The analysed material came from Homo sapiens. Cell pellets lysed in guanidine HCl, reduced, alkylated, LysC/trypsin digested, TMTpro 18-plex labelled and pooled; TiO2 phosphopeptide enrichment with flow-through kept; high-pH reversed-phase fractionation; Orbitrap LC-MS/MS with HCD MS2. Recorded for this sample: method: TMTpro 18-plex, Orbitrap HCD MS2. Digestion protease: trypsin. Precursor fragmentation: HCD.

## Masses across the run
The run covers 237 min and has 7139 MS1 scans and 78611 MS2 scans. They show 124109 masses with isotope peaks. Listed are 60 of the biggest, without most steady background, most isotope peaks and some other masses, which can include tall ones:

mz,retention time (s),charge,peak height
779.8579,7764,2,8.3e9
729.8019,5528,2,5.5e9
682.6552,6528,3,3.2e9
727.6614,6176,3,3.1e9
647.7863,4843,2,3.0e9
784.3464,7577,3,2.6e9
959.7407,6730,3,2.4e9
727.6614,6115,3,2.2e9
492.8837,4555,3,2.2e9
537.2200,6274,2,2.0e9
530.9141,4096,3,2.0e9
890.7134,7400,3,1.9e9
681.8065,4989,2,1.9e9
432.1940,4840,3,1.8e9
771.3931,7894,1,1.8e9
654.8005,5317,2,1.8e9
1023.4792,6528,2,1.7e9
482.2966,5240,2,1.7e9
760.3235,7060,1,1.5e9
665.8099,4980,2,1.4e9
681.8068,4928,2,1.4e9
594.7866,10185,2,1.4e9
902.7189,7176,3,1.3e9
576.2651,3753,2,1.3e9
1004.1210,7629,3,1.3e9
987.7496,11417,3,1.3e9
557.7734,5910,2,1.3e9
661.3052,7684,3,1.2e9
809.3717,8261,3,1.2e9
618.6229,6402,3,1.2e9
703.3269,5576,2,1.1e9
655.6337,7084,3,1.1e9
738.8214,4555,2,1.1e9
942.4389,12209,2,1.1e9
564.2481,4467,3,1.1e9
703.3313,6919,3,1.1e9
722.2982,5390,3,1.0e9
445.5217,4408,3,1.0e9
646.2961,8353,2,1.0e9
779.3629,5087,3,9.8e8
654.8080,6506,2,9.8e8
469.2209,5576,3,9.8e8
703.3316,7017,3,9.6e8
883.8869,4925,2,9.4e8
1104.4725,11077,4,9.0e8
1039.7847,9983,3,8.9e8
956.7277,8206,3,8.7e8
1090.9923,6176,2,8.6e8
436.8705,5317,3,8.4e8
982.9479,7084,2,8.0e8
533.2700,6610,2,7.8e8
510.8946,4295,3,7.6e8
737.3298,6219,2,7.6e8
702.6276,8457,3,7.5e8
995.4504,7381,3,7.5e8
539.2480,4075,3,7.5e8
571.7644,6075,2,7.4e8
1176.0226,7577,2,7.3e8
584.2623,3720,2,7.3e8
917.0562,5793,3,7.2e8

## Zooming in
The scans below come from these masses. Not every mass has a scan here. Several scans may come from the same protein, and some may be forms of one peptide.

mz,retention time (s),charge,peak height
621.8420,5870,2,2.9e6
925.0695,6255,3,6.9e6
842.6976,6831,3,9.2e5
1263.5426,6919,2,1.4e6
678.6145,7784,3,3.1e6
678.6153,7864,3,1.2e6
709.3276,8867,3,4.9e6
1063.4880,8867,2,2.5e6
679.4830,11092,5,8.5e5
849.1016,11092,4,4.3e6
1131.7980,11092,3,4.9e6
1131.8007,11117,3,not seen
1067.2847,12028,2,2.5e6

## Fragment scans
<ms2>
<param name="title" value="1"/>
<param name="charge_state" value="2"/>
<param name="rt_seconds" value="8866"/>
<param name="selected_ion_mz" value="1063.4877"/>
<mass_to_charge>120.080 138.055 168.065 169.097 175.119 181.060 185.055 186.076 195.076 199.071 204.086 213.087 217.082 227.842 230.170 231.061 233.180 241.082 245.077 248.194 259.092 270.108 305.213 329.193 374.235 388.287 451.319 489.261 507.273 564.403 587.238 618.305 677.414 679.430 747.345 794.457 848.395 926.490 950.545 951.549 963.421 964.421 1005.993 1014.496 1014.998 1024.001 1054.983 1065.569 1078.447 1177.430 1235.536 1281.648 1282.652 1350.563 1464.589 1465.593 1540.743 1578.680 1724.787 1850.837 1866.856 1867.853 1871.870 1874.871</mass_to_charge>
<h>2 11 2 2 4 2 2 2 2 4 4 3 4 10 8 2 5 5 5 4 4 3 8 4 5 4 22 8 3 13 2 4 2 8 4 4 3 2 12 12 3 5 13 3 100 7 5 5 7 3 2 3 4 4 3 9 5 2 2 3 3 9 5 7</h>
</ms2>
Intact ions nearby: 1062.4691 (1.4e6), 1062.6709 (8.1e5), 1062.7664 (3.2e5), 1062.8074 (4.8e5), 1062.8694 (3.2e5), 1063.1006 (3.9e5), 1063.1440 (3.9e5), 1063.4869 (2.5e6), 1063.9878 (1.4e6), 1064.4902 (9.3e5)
Proposed sequence: (tmtpro)-S(ph)DEETDDGVDDLK(tmtpro)
Match confidence: firm
Protein: DmX-like protein 1 (DMXL1, Q9Y485)
Fragment annotation: y1 = 451.32, y2 = 564.40, y3 = 679.43, y4 = 794.46, y6 = 950.55, y7 = 1065.57, y9 = 1281.65, b2 = 587.24, b2-H3PO4 = 489.26, b3-H3PO4 = 618.31, b4-H3PO4 = 747.35, b5-H3PO4 = 848.40, b6-H3PO4 = 963.42, b7-H3PO4 = 1078.45, b11-H3PO4 = 1464.59, parent-H3PO4(2+) = 1014.50, cleaved tag = 305.21, y6+i = 951.55, y9+i = 1282.65

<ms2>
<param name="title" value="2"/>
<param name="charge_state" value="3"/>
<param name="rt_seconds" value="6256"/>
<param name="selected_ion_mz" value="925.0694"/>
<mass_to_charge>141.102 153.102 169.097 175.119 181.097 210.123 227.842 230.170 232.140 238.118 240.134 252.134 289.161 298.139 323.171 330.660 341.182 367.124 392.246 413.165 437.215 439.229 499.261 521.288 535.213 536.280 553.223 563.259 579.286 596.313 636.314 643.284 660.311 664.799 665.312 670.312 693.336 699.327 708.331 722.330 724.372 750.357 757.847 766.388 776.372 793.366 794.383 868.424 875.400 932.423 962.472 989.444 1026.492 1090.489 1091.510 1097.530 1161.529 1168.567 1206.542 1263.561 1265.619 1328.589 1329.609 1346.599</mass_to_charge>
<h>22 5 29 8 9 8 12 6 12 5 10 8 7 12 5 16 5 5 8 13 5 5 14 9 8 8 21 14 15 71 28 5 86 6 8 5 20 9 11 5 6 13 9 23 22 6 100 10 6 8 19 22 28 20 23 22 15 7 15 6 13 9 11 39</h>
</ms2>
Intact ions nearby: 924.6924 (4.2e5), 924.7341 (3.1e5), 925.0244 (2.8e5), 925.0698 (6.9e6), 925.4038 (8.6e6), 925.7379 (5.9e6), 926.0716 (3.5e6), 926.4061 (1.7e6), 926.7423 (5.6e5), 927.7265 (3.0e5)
Proposed sequence: (tmtpro)-SEDGTPAEDGT(ph)PAATGGSQPPSM(ox)GR
Match confidence: firm
Protein: Myb-binding protein 1A (MYBBP1A, Q9BQG0)
Fragment annotation: y1 = 175.12, y2 = 232.14, y5 = 563.26, y6 = 660.31, y6(2+) = 330.66, y8 = 875.40, y9 = 932.42, y10 = 989.44, y11 = 1090.49, y12 = 1161.53, y14 = 1329.61, y14(2+) = 665.31, b1 = 392.25, b2 = 521.29, b3 = 636.31, b4 = 693.34, b5 = 794.38, b7 = 962.47, b8 = 1091.51, b9 = 1206.54, b10 = 1263.56, y5-CH4SO = 499.26, y6-CH4SO = 596.31, y6-NH3 = 643.28, y7-CH4SO = 724.37, y9-CH4SO = 868.42, y11-CH4SO = 1026.49, y12-CH4SO = 1097.53, y13-CH4SO = 1168.57, y14-CH4SO = 1265.62, b5-H2O = 776.37, b11-H3PO4 = 1346.60, a5 = 766.39, internal-PA-CO = 141.10, internal-PA = 169.10, internal-PAA = 240.13, internal-PAE = 298.14, internal-QPP = 323.17, internal-PAAT = 341.18, internal-PAED = 413.17

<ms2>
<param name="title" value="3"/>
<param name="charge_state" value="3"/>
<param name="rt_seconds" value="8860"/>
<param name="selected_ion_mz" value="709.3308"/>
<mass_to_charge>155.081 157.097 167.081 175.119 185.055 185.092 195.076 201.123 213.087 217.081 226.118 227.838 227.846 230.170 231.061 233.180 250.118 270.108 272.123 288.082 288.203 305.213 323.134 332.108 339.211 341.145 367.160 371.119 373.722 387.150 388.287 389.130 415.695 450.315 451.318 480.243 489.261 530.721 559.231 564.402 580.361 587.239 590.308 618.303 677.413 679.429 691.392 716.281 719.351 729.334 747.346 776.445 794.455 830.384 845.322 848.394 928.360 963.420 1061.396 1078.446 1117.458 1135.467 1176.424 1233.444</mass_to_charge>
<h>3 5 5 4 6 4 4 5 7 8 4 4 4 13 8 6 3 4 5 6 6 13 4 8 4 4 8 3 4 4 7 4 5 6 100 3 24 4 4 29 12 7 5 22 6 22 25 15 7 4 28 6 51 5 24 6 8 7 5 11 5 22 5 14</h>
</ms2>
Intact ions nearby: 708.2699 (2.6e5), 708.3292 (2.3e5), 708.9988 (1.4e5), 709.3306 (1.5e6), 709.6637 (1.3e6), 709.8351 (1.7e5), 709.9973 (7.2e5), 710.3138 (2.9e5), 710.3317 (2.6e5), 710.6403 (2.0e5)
The same neutral mass as scan 1, at another charge and at about the same time. Shared peaks include that scan's b2, y1, y2, y3 and y4.
Proposed sequence: (tmtpro)-S(ph)DEETDDGVDDLK(tmtpro)
Match confidence: good
Protein: DmX-like protein 1 (DMXL1, Q9Y485)
Fragment annotation: y1 = 451.32, y2 = 564.40, y3 = 679.43, y4 = 794.46, b2 = 587.24, b3 = 716.28, b4 = 845.32, b6 = 1061.40, b7 = 1176.42, b8 = 1233.44, y4-H2O = 776.45, b2-H3PO4 = 489.26, b3-H3PO4 = 618.30, b4-H3PO4 = 747.35, b5-H3PO4 = 848.39, b5-H2O = 928.36, b6-H3PO4 = 963.42, b7-H3PO4 = 1078.45, b8-H3PO4 = 1135.47, internal-GV = 157.10, internal-TD = 217.08, internal-DD = 231.06, internal-DGV = 272.12, internal-DDG = 288.08, internal-TDD = 332.11, internal-DDGV = 387.15, internal-TDDG = 389.13, cleaved tag = 305.21

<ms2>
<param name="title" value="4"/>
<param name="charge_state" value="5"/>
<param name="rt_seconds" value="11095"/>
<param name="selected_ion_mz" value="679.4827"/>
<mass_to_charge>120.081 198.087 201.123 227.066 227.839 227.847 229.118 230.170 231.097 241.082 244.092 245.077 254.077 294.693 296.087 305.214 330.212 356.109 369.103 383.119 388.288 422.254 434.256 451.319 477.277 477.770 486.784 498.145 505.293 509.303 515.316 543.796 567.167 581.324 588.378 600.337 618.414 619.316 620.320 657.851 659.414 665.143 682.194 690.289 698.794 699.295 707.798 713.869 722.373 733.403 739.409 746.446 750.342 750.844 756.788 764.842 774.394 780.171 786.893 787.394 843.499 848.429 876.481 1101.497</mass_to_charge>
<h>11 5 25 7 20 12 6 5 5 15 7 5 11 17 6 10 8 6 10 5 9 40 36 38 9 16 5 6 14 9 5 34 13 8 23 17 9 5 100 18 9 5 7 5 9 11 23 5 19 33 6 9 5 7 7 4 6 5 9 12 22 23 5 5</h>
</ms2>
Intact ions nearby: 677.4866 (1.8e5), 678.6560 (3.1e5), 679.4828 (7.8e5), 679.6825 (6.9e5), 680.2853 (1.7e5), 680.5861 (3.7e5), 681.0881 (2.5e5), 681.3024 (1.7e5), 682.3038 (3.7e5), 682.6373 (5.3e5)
Proposed sequence: (tmtpro)-EADIDS(ph)S(ph)DES(ph)DIEEDIDQPSAHK(tmtpro)
Match confidence: good
Protein: Cleavage and polyadenylation specificity factor subunit 2 (CPSF2, Q9P2I0)
Fragment annotation: y1 = 451.32, y2 = 588.38, y2(2+) = 294.69, y3 = 659.41, y3(2+) = 330.21, y4 = 746.45, y5 = 843.50, y5(2+) = 422.25, y7(2+) = 543.80, y8(2+) = 600.34, y9(2+) = 657.85, y10(2+) = 722.37, y11(2+) = 786.89, b1 = 434.26, b2 = 505.29, b3 = 620.32, b4 = 733.40, b5 = 848.43, y6-H2O(2+) = 477.28, y6-NH3(2+) = 477.77, internal-DI-CO = 201.12, internal-DE-H2O = 227.07, internal-DI = 229.12, internal-DQ = 244.09, internal-DE = 245.08, cleaved tag = 305.21, y11(2+)+i = 787.39

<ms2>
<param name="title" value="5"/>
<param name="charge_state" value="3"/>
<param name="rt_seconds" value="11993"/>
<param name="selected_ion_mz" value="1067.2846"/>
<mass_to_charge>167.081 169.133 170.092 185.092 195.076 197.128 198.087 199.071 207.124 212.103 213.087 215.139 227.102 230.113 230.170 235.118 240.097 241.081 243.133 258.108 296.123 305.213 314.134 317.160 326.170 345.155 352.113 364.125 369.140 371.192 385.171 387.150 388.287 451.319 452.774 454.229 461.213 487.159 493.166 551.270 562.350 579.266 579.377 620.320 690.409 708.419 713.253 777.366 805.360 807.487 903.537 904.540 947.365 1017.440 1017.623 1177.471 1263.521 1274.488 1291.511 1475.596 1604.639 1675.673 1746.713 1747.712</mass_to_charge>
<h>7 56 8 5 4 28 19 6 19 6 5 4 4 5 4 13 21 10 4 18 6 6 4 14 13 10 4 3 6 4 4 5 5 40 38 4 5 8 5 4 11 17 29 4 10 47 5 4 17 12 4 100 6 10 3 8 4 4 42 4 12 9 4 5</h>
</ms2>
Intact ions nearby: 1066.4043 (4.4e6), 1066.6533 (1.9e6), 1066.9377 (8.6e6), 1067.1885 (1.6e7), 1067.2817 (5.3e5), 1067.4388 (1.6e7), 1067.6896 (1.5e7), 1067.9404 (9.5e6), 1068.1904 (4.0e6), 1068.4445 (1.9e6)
Proposed sequence: (tmtpro)-SGLAGTINLSERRLFFTTASAHLK(tmtpro) with an M+1 precursor
Match confidence: tentative
Protein: DmX-like protein 1 (DMXL1, Q9Y485), if the peptide is right
Fragment annotation: y1 = 451.32, b3 = 562.35, b5 = 690.41, b7 = 904.54, cleaved tag = 305.21

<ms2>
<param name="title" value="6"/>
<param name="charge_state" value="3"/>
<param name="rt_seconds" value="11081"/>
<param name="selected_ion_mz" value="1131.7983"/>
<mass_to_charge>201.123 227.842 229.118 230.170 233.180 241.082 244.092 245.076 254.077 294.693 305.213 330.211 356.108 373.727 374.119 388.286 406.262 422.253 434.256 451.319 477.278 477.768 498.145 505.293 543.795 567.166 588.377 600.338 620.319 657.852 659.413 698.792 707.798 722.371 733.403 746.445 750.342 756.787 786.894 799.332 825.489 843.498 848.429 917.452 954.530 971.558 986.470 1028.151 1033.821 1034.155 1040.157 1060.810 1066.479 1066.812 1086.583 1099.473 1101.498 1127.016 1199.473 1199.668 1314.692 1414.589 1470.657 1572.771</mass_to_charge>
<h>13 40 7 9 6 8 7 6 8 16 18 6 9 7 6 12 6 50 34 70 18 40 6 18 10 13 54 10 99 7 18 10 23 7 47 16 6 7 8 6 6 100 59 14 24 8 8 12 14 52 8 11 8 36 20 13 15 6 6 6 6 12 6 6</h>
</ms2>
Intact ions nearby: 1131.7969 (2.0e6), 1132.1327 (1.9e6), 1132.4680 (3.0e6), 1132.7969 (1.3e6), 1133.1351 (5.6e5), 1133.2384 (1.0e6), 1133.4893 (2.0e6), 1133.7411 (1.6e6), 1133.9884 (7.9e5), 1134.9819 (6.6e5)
Same neutral mass as scan 4, in a different charge state and at about the same time. Recurring here: that scan's y4, y5, y5(2+), y7(2+), y8(2+), y9(2+), y10(2+) and y11(2+).
Proposed sequence: (tmtpro)-EADIDS(ph)S(ph)DES(ph)DIEEDIDQPSAHK(tmtpro)
Match confidence: good
Protein: Cleavage and polyadenylation specificity factor subunit 2 (CPSF2, Q9P2I0)
Fragment annotation: y1 = 451.32, y2 = 588.38, y2(2+) = 294.69, y3 = 659.41, y3(2+) = 330.21, y4 = 746.45, y4(2+) = 373.73, y5 = 843.50, y5(2+) = 422.25, y6 = 971.56, y7 = 1086.58, y7(2+) = 543.80, y8 = 1199.67, y8(2+) = 600.34, y9 = 1314.69, y9(2+) = 657.85, y10(2+) = 722.37, y11 = 1572.77, y11(2+) = 786.89, b1 = 434.26, b2 = 505.29, b3 = 620.32, b4 = 733.40, b5 = 848.43, y5-H2O = 825.49, y6-NH3 = 954.53, y6-H2O(2+) = 477.28, y6-NH3(2+) = 477.77, b6-H3PO4 = 917.45, b8-H3PO4 = 1199.47, a1 = 406.26, internal-DI-CO = 201.12, internal-DI = 229.12, internal-DQ = 244.09, internal-DE = 245.08, internal-EED-H2O = 356.11, internal-EED = 374.12, cleaved tag = 305.21

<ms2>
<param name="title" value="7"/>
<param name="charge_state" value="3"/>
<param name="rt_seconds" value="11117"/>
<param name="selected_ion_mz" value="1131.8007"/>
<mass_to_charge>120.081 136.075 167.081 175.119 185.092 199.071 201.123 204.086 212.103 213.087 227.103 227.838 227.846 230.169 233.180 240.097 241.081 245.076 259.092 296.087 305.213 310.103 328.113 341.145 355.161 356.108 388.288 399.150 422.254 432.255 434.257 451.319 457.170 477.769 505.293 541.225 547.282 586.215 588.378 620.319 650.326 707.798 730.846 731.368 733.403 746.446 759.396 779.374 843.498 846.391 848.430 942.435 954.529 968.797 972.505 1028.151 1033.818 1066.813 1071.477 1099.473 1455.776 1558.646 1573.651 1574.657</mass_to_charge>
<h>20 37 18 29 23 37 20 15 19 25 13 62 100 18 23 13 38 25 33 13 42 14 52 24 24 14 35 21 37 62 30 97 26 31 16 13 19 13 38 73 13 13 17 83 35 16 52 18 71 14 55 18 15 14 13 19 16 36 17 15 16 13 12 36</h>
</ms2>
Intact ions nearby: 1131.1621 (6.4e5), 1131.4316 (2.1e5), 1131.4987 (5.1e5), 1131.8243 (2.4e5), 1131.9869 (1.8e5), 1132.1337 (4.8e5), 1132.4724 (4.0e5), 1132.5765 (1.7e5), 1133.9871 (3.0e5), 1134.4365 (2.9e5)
Same neutral mass as scan 4, in a different charge state and at about the same time. The peaks in common include scan 4's b3, b4, b5, y1, y2, y4, y5 and y5(2+).
Proposed sequence: (tmtpro)-EADIDS(ph)S(ph)DES(ph)DIEEDIDQPSAHK(tmtpro)
Match confidence: fair
Protein: Cleavage and polyadenylation specificity factor subunit 2 (CPSF2, Q9P2I0), if the peptide is right
Fragment annotation: y1 = 451.32, y2 = 588.38, y4 = 746.45, y5 = 843.50, y5(2+) = 422.25, b1 = 434.26, b2 = 505.29, b3 = 620.32, b4 = 733.40, b5 = 848.43, y6-NH3 = 954.53, y6-NH3(2+) = 477.77, internal-DQP = 341.15, cleaved tag = 305.21

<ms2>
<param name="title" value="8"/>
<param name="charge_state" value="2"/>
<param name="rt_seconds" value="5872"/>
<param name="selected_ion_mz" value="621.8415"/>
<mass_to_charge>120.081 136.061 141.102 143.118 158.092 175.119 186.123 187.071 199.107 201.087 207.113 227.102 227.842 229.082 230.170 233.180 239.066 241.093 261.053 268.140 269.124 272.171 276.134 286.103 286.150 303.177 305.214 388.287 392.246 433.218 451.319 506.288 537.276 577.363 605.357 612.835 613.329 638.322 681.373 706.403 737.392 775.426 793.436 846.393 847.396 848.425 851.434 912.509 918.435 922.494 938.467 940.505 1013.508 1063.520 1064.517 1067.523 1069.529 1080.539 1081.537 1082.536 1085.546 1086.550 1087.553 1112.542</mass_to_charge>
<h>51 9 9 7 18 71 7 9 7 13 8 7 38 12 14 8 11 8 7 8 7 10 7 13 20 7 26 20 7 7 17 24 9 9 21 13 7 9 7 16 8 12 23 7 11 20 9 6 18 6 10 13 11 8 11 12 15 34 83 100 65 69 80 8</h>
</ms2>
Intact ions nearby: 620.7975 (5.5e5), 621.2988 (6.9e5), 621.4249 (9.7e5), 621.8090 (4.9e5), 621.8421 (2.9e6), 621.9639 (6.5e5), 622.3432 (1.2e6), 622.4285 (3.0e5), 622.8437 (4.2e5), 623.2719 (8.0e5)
Proposed sequence: (tmtpro)-SNVTSFQR
Match confidence: firm
Protein: Elongator complex protein 4 (ELP4, Q96EB1)
Fragment annotation: y1 = 175.12, y2 = 303.18, y4 = 537.28, y5 = 638.32, y6 = 737.39, y7 = 851.43, b1 = 392.25, b2 = 506.29, b3 = 605.36, b4 = 706.40, b5 = 793.44, b6 = 940.51, y1-NH3 = 158.09, y2-NH3 = 286.15, y3-NH3 = 433.22, b5-H2O = 775.43, b6-H2O = 922.49, a3 = 577.36, a6 = 912.51, parent-H2O(2+) = 612.84, parent-NH3(2+) = 613.33, imm F = 120.08, cleaved tag = 305.21

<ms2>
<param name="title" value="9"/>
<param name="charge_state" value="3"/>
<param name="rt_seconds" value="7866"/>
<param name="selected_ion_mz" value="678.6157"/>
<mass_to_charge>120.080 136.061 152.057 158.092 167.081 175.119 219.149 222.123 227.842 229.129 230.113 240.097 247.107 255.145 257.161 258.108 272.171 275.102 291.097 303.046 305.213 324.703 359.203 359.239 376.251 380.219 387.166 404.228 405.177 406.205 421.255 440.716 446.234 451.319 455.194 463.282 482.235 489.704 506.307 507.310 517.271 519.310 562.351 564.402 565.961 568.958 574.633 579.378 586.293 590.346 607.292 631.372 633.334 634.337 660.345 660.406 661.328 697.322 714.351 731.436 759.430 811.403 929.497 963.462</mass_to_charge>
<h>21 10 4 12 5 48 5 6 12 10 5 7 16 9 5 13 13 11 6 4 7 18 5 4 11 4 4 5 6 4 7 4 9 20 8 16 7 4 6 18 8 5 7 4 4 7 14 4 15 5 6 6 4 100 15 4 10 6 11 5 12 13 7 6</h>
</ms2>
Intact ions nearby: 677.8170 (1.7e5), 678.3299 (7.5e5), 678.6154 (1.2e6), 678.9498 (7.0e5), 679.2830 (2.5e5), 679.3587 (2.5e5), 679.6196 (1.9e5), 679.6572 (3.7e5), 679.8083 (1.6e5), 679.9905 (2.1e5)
Proposed sequence: (tmtpro)-ASVS(ph)QTS(ph)PQS(ph)ASSPR
Match confidence: fair
Not ruled out: (tmtpro)-ASVSQT(ph)S(ph)PQS(ph)ASSPR - speculative
Protein: RB1-inducible coiled-coil protein 1 (RB1CC1, Q8TDY2)
Fragment annotation (first sequence): y1 = 175.12, y2 = 272.17, y3 = 359.20, y4 = 446.23, y5 = 517.27, y8(2+) = 455.19, b1 = 376.25, b2 = 463.28, b3 = 562.35, y1-NH3 = 158.09, y2-NH3 = 255.15, y6-H3PO4 = 586.29, y7-H3PO4 = 714.35, y8-H3PO4 = 811.40, y8-H3PO4(2+) = 406.21, y9-H3PO4(2+) = 489.70, b4-H3PO4 = 631.37, b5-H3PO4 = 759.43, cleaved tag = 305.21

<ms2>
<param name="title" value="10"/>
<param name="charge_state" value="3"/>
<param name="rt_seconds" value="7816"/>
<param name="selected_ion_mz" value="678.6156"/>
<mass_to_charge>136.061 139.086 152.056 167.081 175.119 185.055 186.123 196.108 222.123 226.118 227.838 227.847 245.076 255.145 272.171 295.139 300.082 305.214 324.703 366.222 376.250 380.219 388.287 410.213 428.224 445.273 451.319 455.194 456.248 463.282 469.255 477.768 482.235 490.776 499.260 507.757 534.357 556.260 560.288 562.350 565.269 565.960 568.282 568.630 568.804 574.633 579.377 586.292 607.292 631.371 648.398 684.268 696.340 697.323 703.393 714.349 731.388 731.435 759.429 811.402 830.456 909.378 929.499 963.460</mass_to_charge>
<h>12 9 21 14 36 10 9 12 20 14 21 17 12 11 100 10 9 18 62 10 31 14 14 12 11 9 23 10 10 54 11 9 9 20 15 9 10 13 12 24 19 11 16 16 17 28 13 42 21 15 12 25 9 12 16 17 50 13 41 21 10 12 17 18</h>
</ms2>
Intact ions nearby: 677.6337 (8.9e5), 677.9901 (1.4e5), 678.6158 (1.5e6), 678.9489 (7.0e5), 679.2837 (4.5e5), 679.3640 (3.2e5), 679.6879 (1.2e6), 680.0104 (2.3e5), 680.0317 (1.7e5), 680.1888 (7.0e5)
Proposed sequence: (tmtpro)-ASVS(ph)QTS(ph)PQSASS(ph)PR
Match confidence: fair
Not ruled out: (tmtpro)-ASVS(ph)QTS(ph)PQSAS(ph)SPR - speculative; (tmtpro)-ASVS(ph)QT(ph)SPQSASS(ph)PR - speculative
Protein: RB1-inducible coiled-coil protein 1 (RB1CC1, Q8TDY2)
Fragment annotation (first sequence): y1 = 175.12, y2 = 272.17, y6 = 684.27, y8 = 909.38, y8(2+) = 455.19, b1 = 376.25, b2 = 463.28, b3 = 562.35, y2-NH3 = 255.15, y4-H3PO4 = 428.22, y5-H3PO4 = 499.26, y6-H3PO4 = 586.29, y7-H3PO4 = 714.35, y8-H3PO4 = 811.40, b2-H2O = 445.27, b4-H3PO4 = 631.37, b5-H3PO4 = 759.43, a3 = 534.36, cleaved tag = 305.21

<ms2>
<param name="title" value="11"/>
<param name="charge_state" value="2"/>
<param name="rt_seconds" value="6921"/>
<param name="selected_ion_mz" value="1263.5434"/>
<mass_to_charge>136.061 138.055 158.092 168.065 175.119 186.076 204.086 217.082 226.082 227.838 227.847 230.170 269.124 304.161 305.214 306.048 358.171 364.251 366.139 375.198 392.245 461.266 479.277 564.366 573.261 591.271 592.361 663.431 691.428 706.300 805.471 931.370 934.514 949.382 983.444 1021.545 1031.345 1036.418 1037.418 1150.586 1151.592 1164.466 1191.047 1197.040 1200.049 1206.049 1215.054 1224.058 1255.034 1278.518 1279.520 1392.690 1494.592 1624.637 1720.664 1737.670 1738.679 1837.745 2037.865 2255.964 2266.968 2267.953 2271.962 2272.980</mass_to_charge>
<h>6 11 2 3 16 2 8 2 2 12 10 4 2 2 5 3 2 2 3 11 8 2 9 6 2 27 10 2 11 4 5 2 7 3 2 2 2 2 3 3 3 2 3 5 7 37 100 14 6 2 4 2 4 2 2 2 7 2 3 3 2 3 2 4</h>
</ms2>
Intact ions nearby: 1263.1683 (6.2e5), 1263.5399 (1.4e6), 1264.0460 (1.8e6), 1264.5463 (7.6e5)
Proposed sequence: (tmtpro)-SSLVNESENQSSSS(ph)DSEAER
Match confidence: speculative
Not ruled out: (tmtpro)-SSLVNESENQSS(ph)SSDSEAER - speculative; (tmtpro)-SSLVNESENQSSS(ph)SDSEAER - speculative; (tmtpro)-SSLVNESENQS(ph)SSSDSEAER - speculative
Protein: Transcription factor 7-like 1 (TCF7L1, Q9HCS4)
Fragment annotation (first sequence): y1 = 175.12, y2 = 304.16, y3 = 375.20, y5 = 591.27, y6 = 706.30, b1 = 392.25, b2 = 479.28, b3 = 592.36, b4 = 691.43, b5 = 805.47, b6 = 934.51, b7 = 1021.55, b8 = 1150.59, b10 = 1392.69, y1-NH3 = 158.09, y3-NH3 = 358.17, y5-H2O = 573.26, y9-H3PO4 = 949.38, y10-H3PO4 = 1036.42, y11-H3PO4 = 1164.47, y12-H3PO4 = 1278.52, y14-H3PO4 = 1494.59, y16-H3PO4 = 1737.67, b2-H2O = 461.27, a1 = 364.25, a3 = 564.37, a4 = 663.43, parent-NH3(2+) = 1255.03, cleaved tag = 305.21, b8+i = 1151.59

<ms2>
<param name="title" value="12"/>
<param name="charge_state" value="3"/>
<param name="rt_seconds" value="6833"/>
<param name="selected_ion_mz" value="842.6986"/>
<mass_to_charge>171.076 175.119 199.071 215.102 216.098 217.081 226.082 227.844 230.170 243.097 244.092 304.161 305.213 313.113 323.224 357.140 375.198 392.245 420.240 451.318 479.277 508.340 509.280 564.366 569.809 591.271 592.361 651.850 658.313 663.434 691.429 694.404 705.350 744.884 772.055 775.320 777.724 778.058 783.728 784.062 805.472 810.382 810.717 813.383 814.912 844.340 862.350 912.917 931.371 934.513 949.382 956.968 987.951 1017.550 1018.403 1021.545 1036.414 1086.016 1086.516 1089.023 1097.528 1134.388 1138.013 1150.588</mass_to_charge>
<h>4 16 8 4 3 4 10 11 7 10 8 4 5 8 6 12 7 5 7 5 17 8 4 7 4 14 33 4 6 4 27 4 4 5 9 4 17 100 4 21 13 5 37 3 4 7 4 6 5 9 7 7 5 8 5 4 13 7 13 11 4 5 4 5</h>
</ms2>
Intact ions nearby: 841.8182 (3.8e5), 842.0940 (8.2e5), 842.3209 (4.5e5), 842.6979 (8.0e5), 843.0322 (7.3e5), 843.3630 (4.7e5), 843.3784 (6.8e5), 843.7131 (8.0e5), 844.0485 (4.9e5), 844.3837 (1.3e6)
Proposed sequence: (tmtpro)-SSLVNESENQSSSS(ph)DSEAER
Match confidence: good
Not ruled out: (tmtpro)-SSLVNESENQSSS(ph)SDSEAER - speculative
Protein: Transcription factor 7-like 1 (TCF7L1, Q9HCS4)
Fragment annotation (first sequence): y1 = 175.12, y2 = 304.16, y3 = 375.20, y5 = 591.27, y10 = 1134.39, b1 = 392.25, b2 = 479.28, b3 = 592.36, b4 = 691.43, b5 = 805.47, b6 = 934.51, b7 = 1021.55, b8 = 1150.59, y7-H3PO4 = 775.32, y8-H3PO4 = 862.35, y9-H3PO4 = 949.38, y10-H3PO4 = 1036.41, a3 = 564.37, a4 = 663.43, cleaved tag = 305.21

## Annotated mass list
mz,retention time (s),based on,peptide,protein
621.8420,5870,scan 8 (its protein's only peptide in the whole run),(tmtpro)-SNVTSFQR,ELP4 (rests on one peptide)
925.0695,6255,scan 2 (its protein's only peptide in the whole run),(tmtpro)-SEDGTPAEDGT(ph)PAATGGSQPPSM(ox)GR,MYBBP1A (rests on one peptide)
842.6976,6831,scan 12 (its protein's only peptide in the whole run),(tmtpro)-SSLVNESENQSSSS(ph)DSEAER (site uncertain),TCF7L1 (rests on one peptide)
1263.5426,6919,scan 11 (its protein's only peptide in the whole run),(tmtpro)-SSLVNESENQSSSS(ph)DSEAER (site uncertain),TCF7L1 (rests on one peptide)
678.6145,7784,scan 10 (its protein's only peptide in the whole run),(tmtpro)-ASVS(ph)QTS(ph)PQSASS(ph)PR (site uncertain),RB1CC1 (rests on one peptide)
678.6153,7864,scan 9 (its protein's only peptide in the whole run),(tmtpro)-ASVS(ph)QTS(ph)PQS(ph)ASSPR (site uncertain),RB1CC1 (rests on one peptide)
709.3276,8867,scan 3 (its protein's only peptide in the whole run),(tmtpro)-S(ph)DEETDDGVDDLK(tmtpro),DMXL1 (rests on one peptide)
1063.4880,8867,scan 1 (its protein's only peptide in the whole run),(tmtpro)-S(ph)DEETDDGVDDLK(tmtpro),DMXL1 (rests on one peptide)
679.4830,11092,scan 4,(tmtpro)-EADIDS(ph)S(ph)DES(ph)DIEEDIDQPSAHK(tmtpro),CPSF2
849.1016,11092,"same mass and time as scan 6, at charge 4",(tmtpro)-EADIDS(ph)S(ph)DES(ph)DIEEDIDQPSAHK(tmtpro),CPSF2
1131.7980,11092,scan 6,(tmtpro)-EADIDS(ph)S(ph)DES(ph)DIEEDIDQPSAHK(tmtpro),CPSF2
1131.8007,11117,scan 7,(tmtpro)-EADIDS(ph)S(ph)DES(ph)DIEEDIDQPSAHK(tmtpro) (uncertain),"CPSF2, if the peptide is right"
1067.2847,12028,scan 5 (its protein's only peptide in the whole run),(tmtpro)-SGLAGTINLSERRLFFTTASAHLK(tmtpro) with an M+1 precursor (uncertain),"DMXL1, if the peptide is right (rests on one peptide)"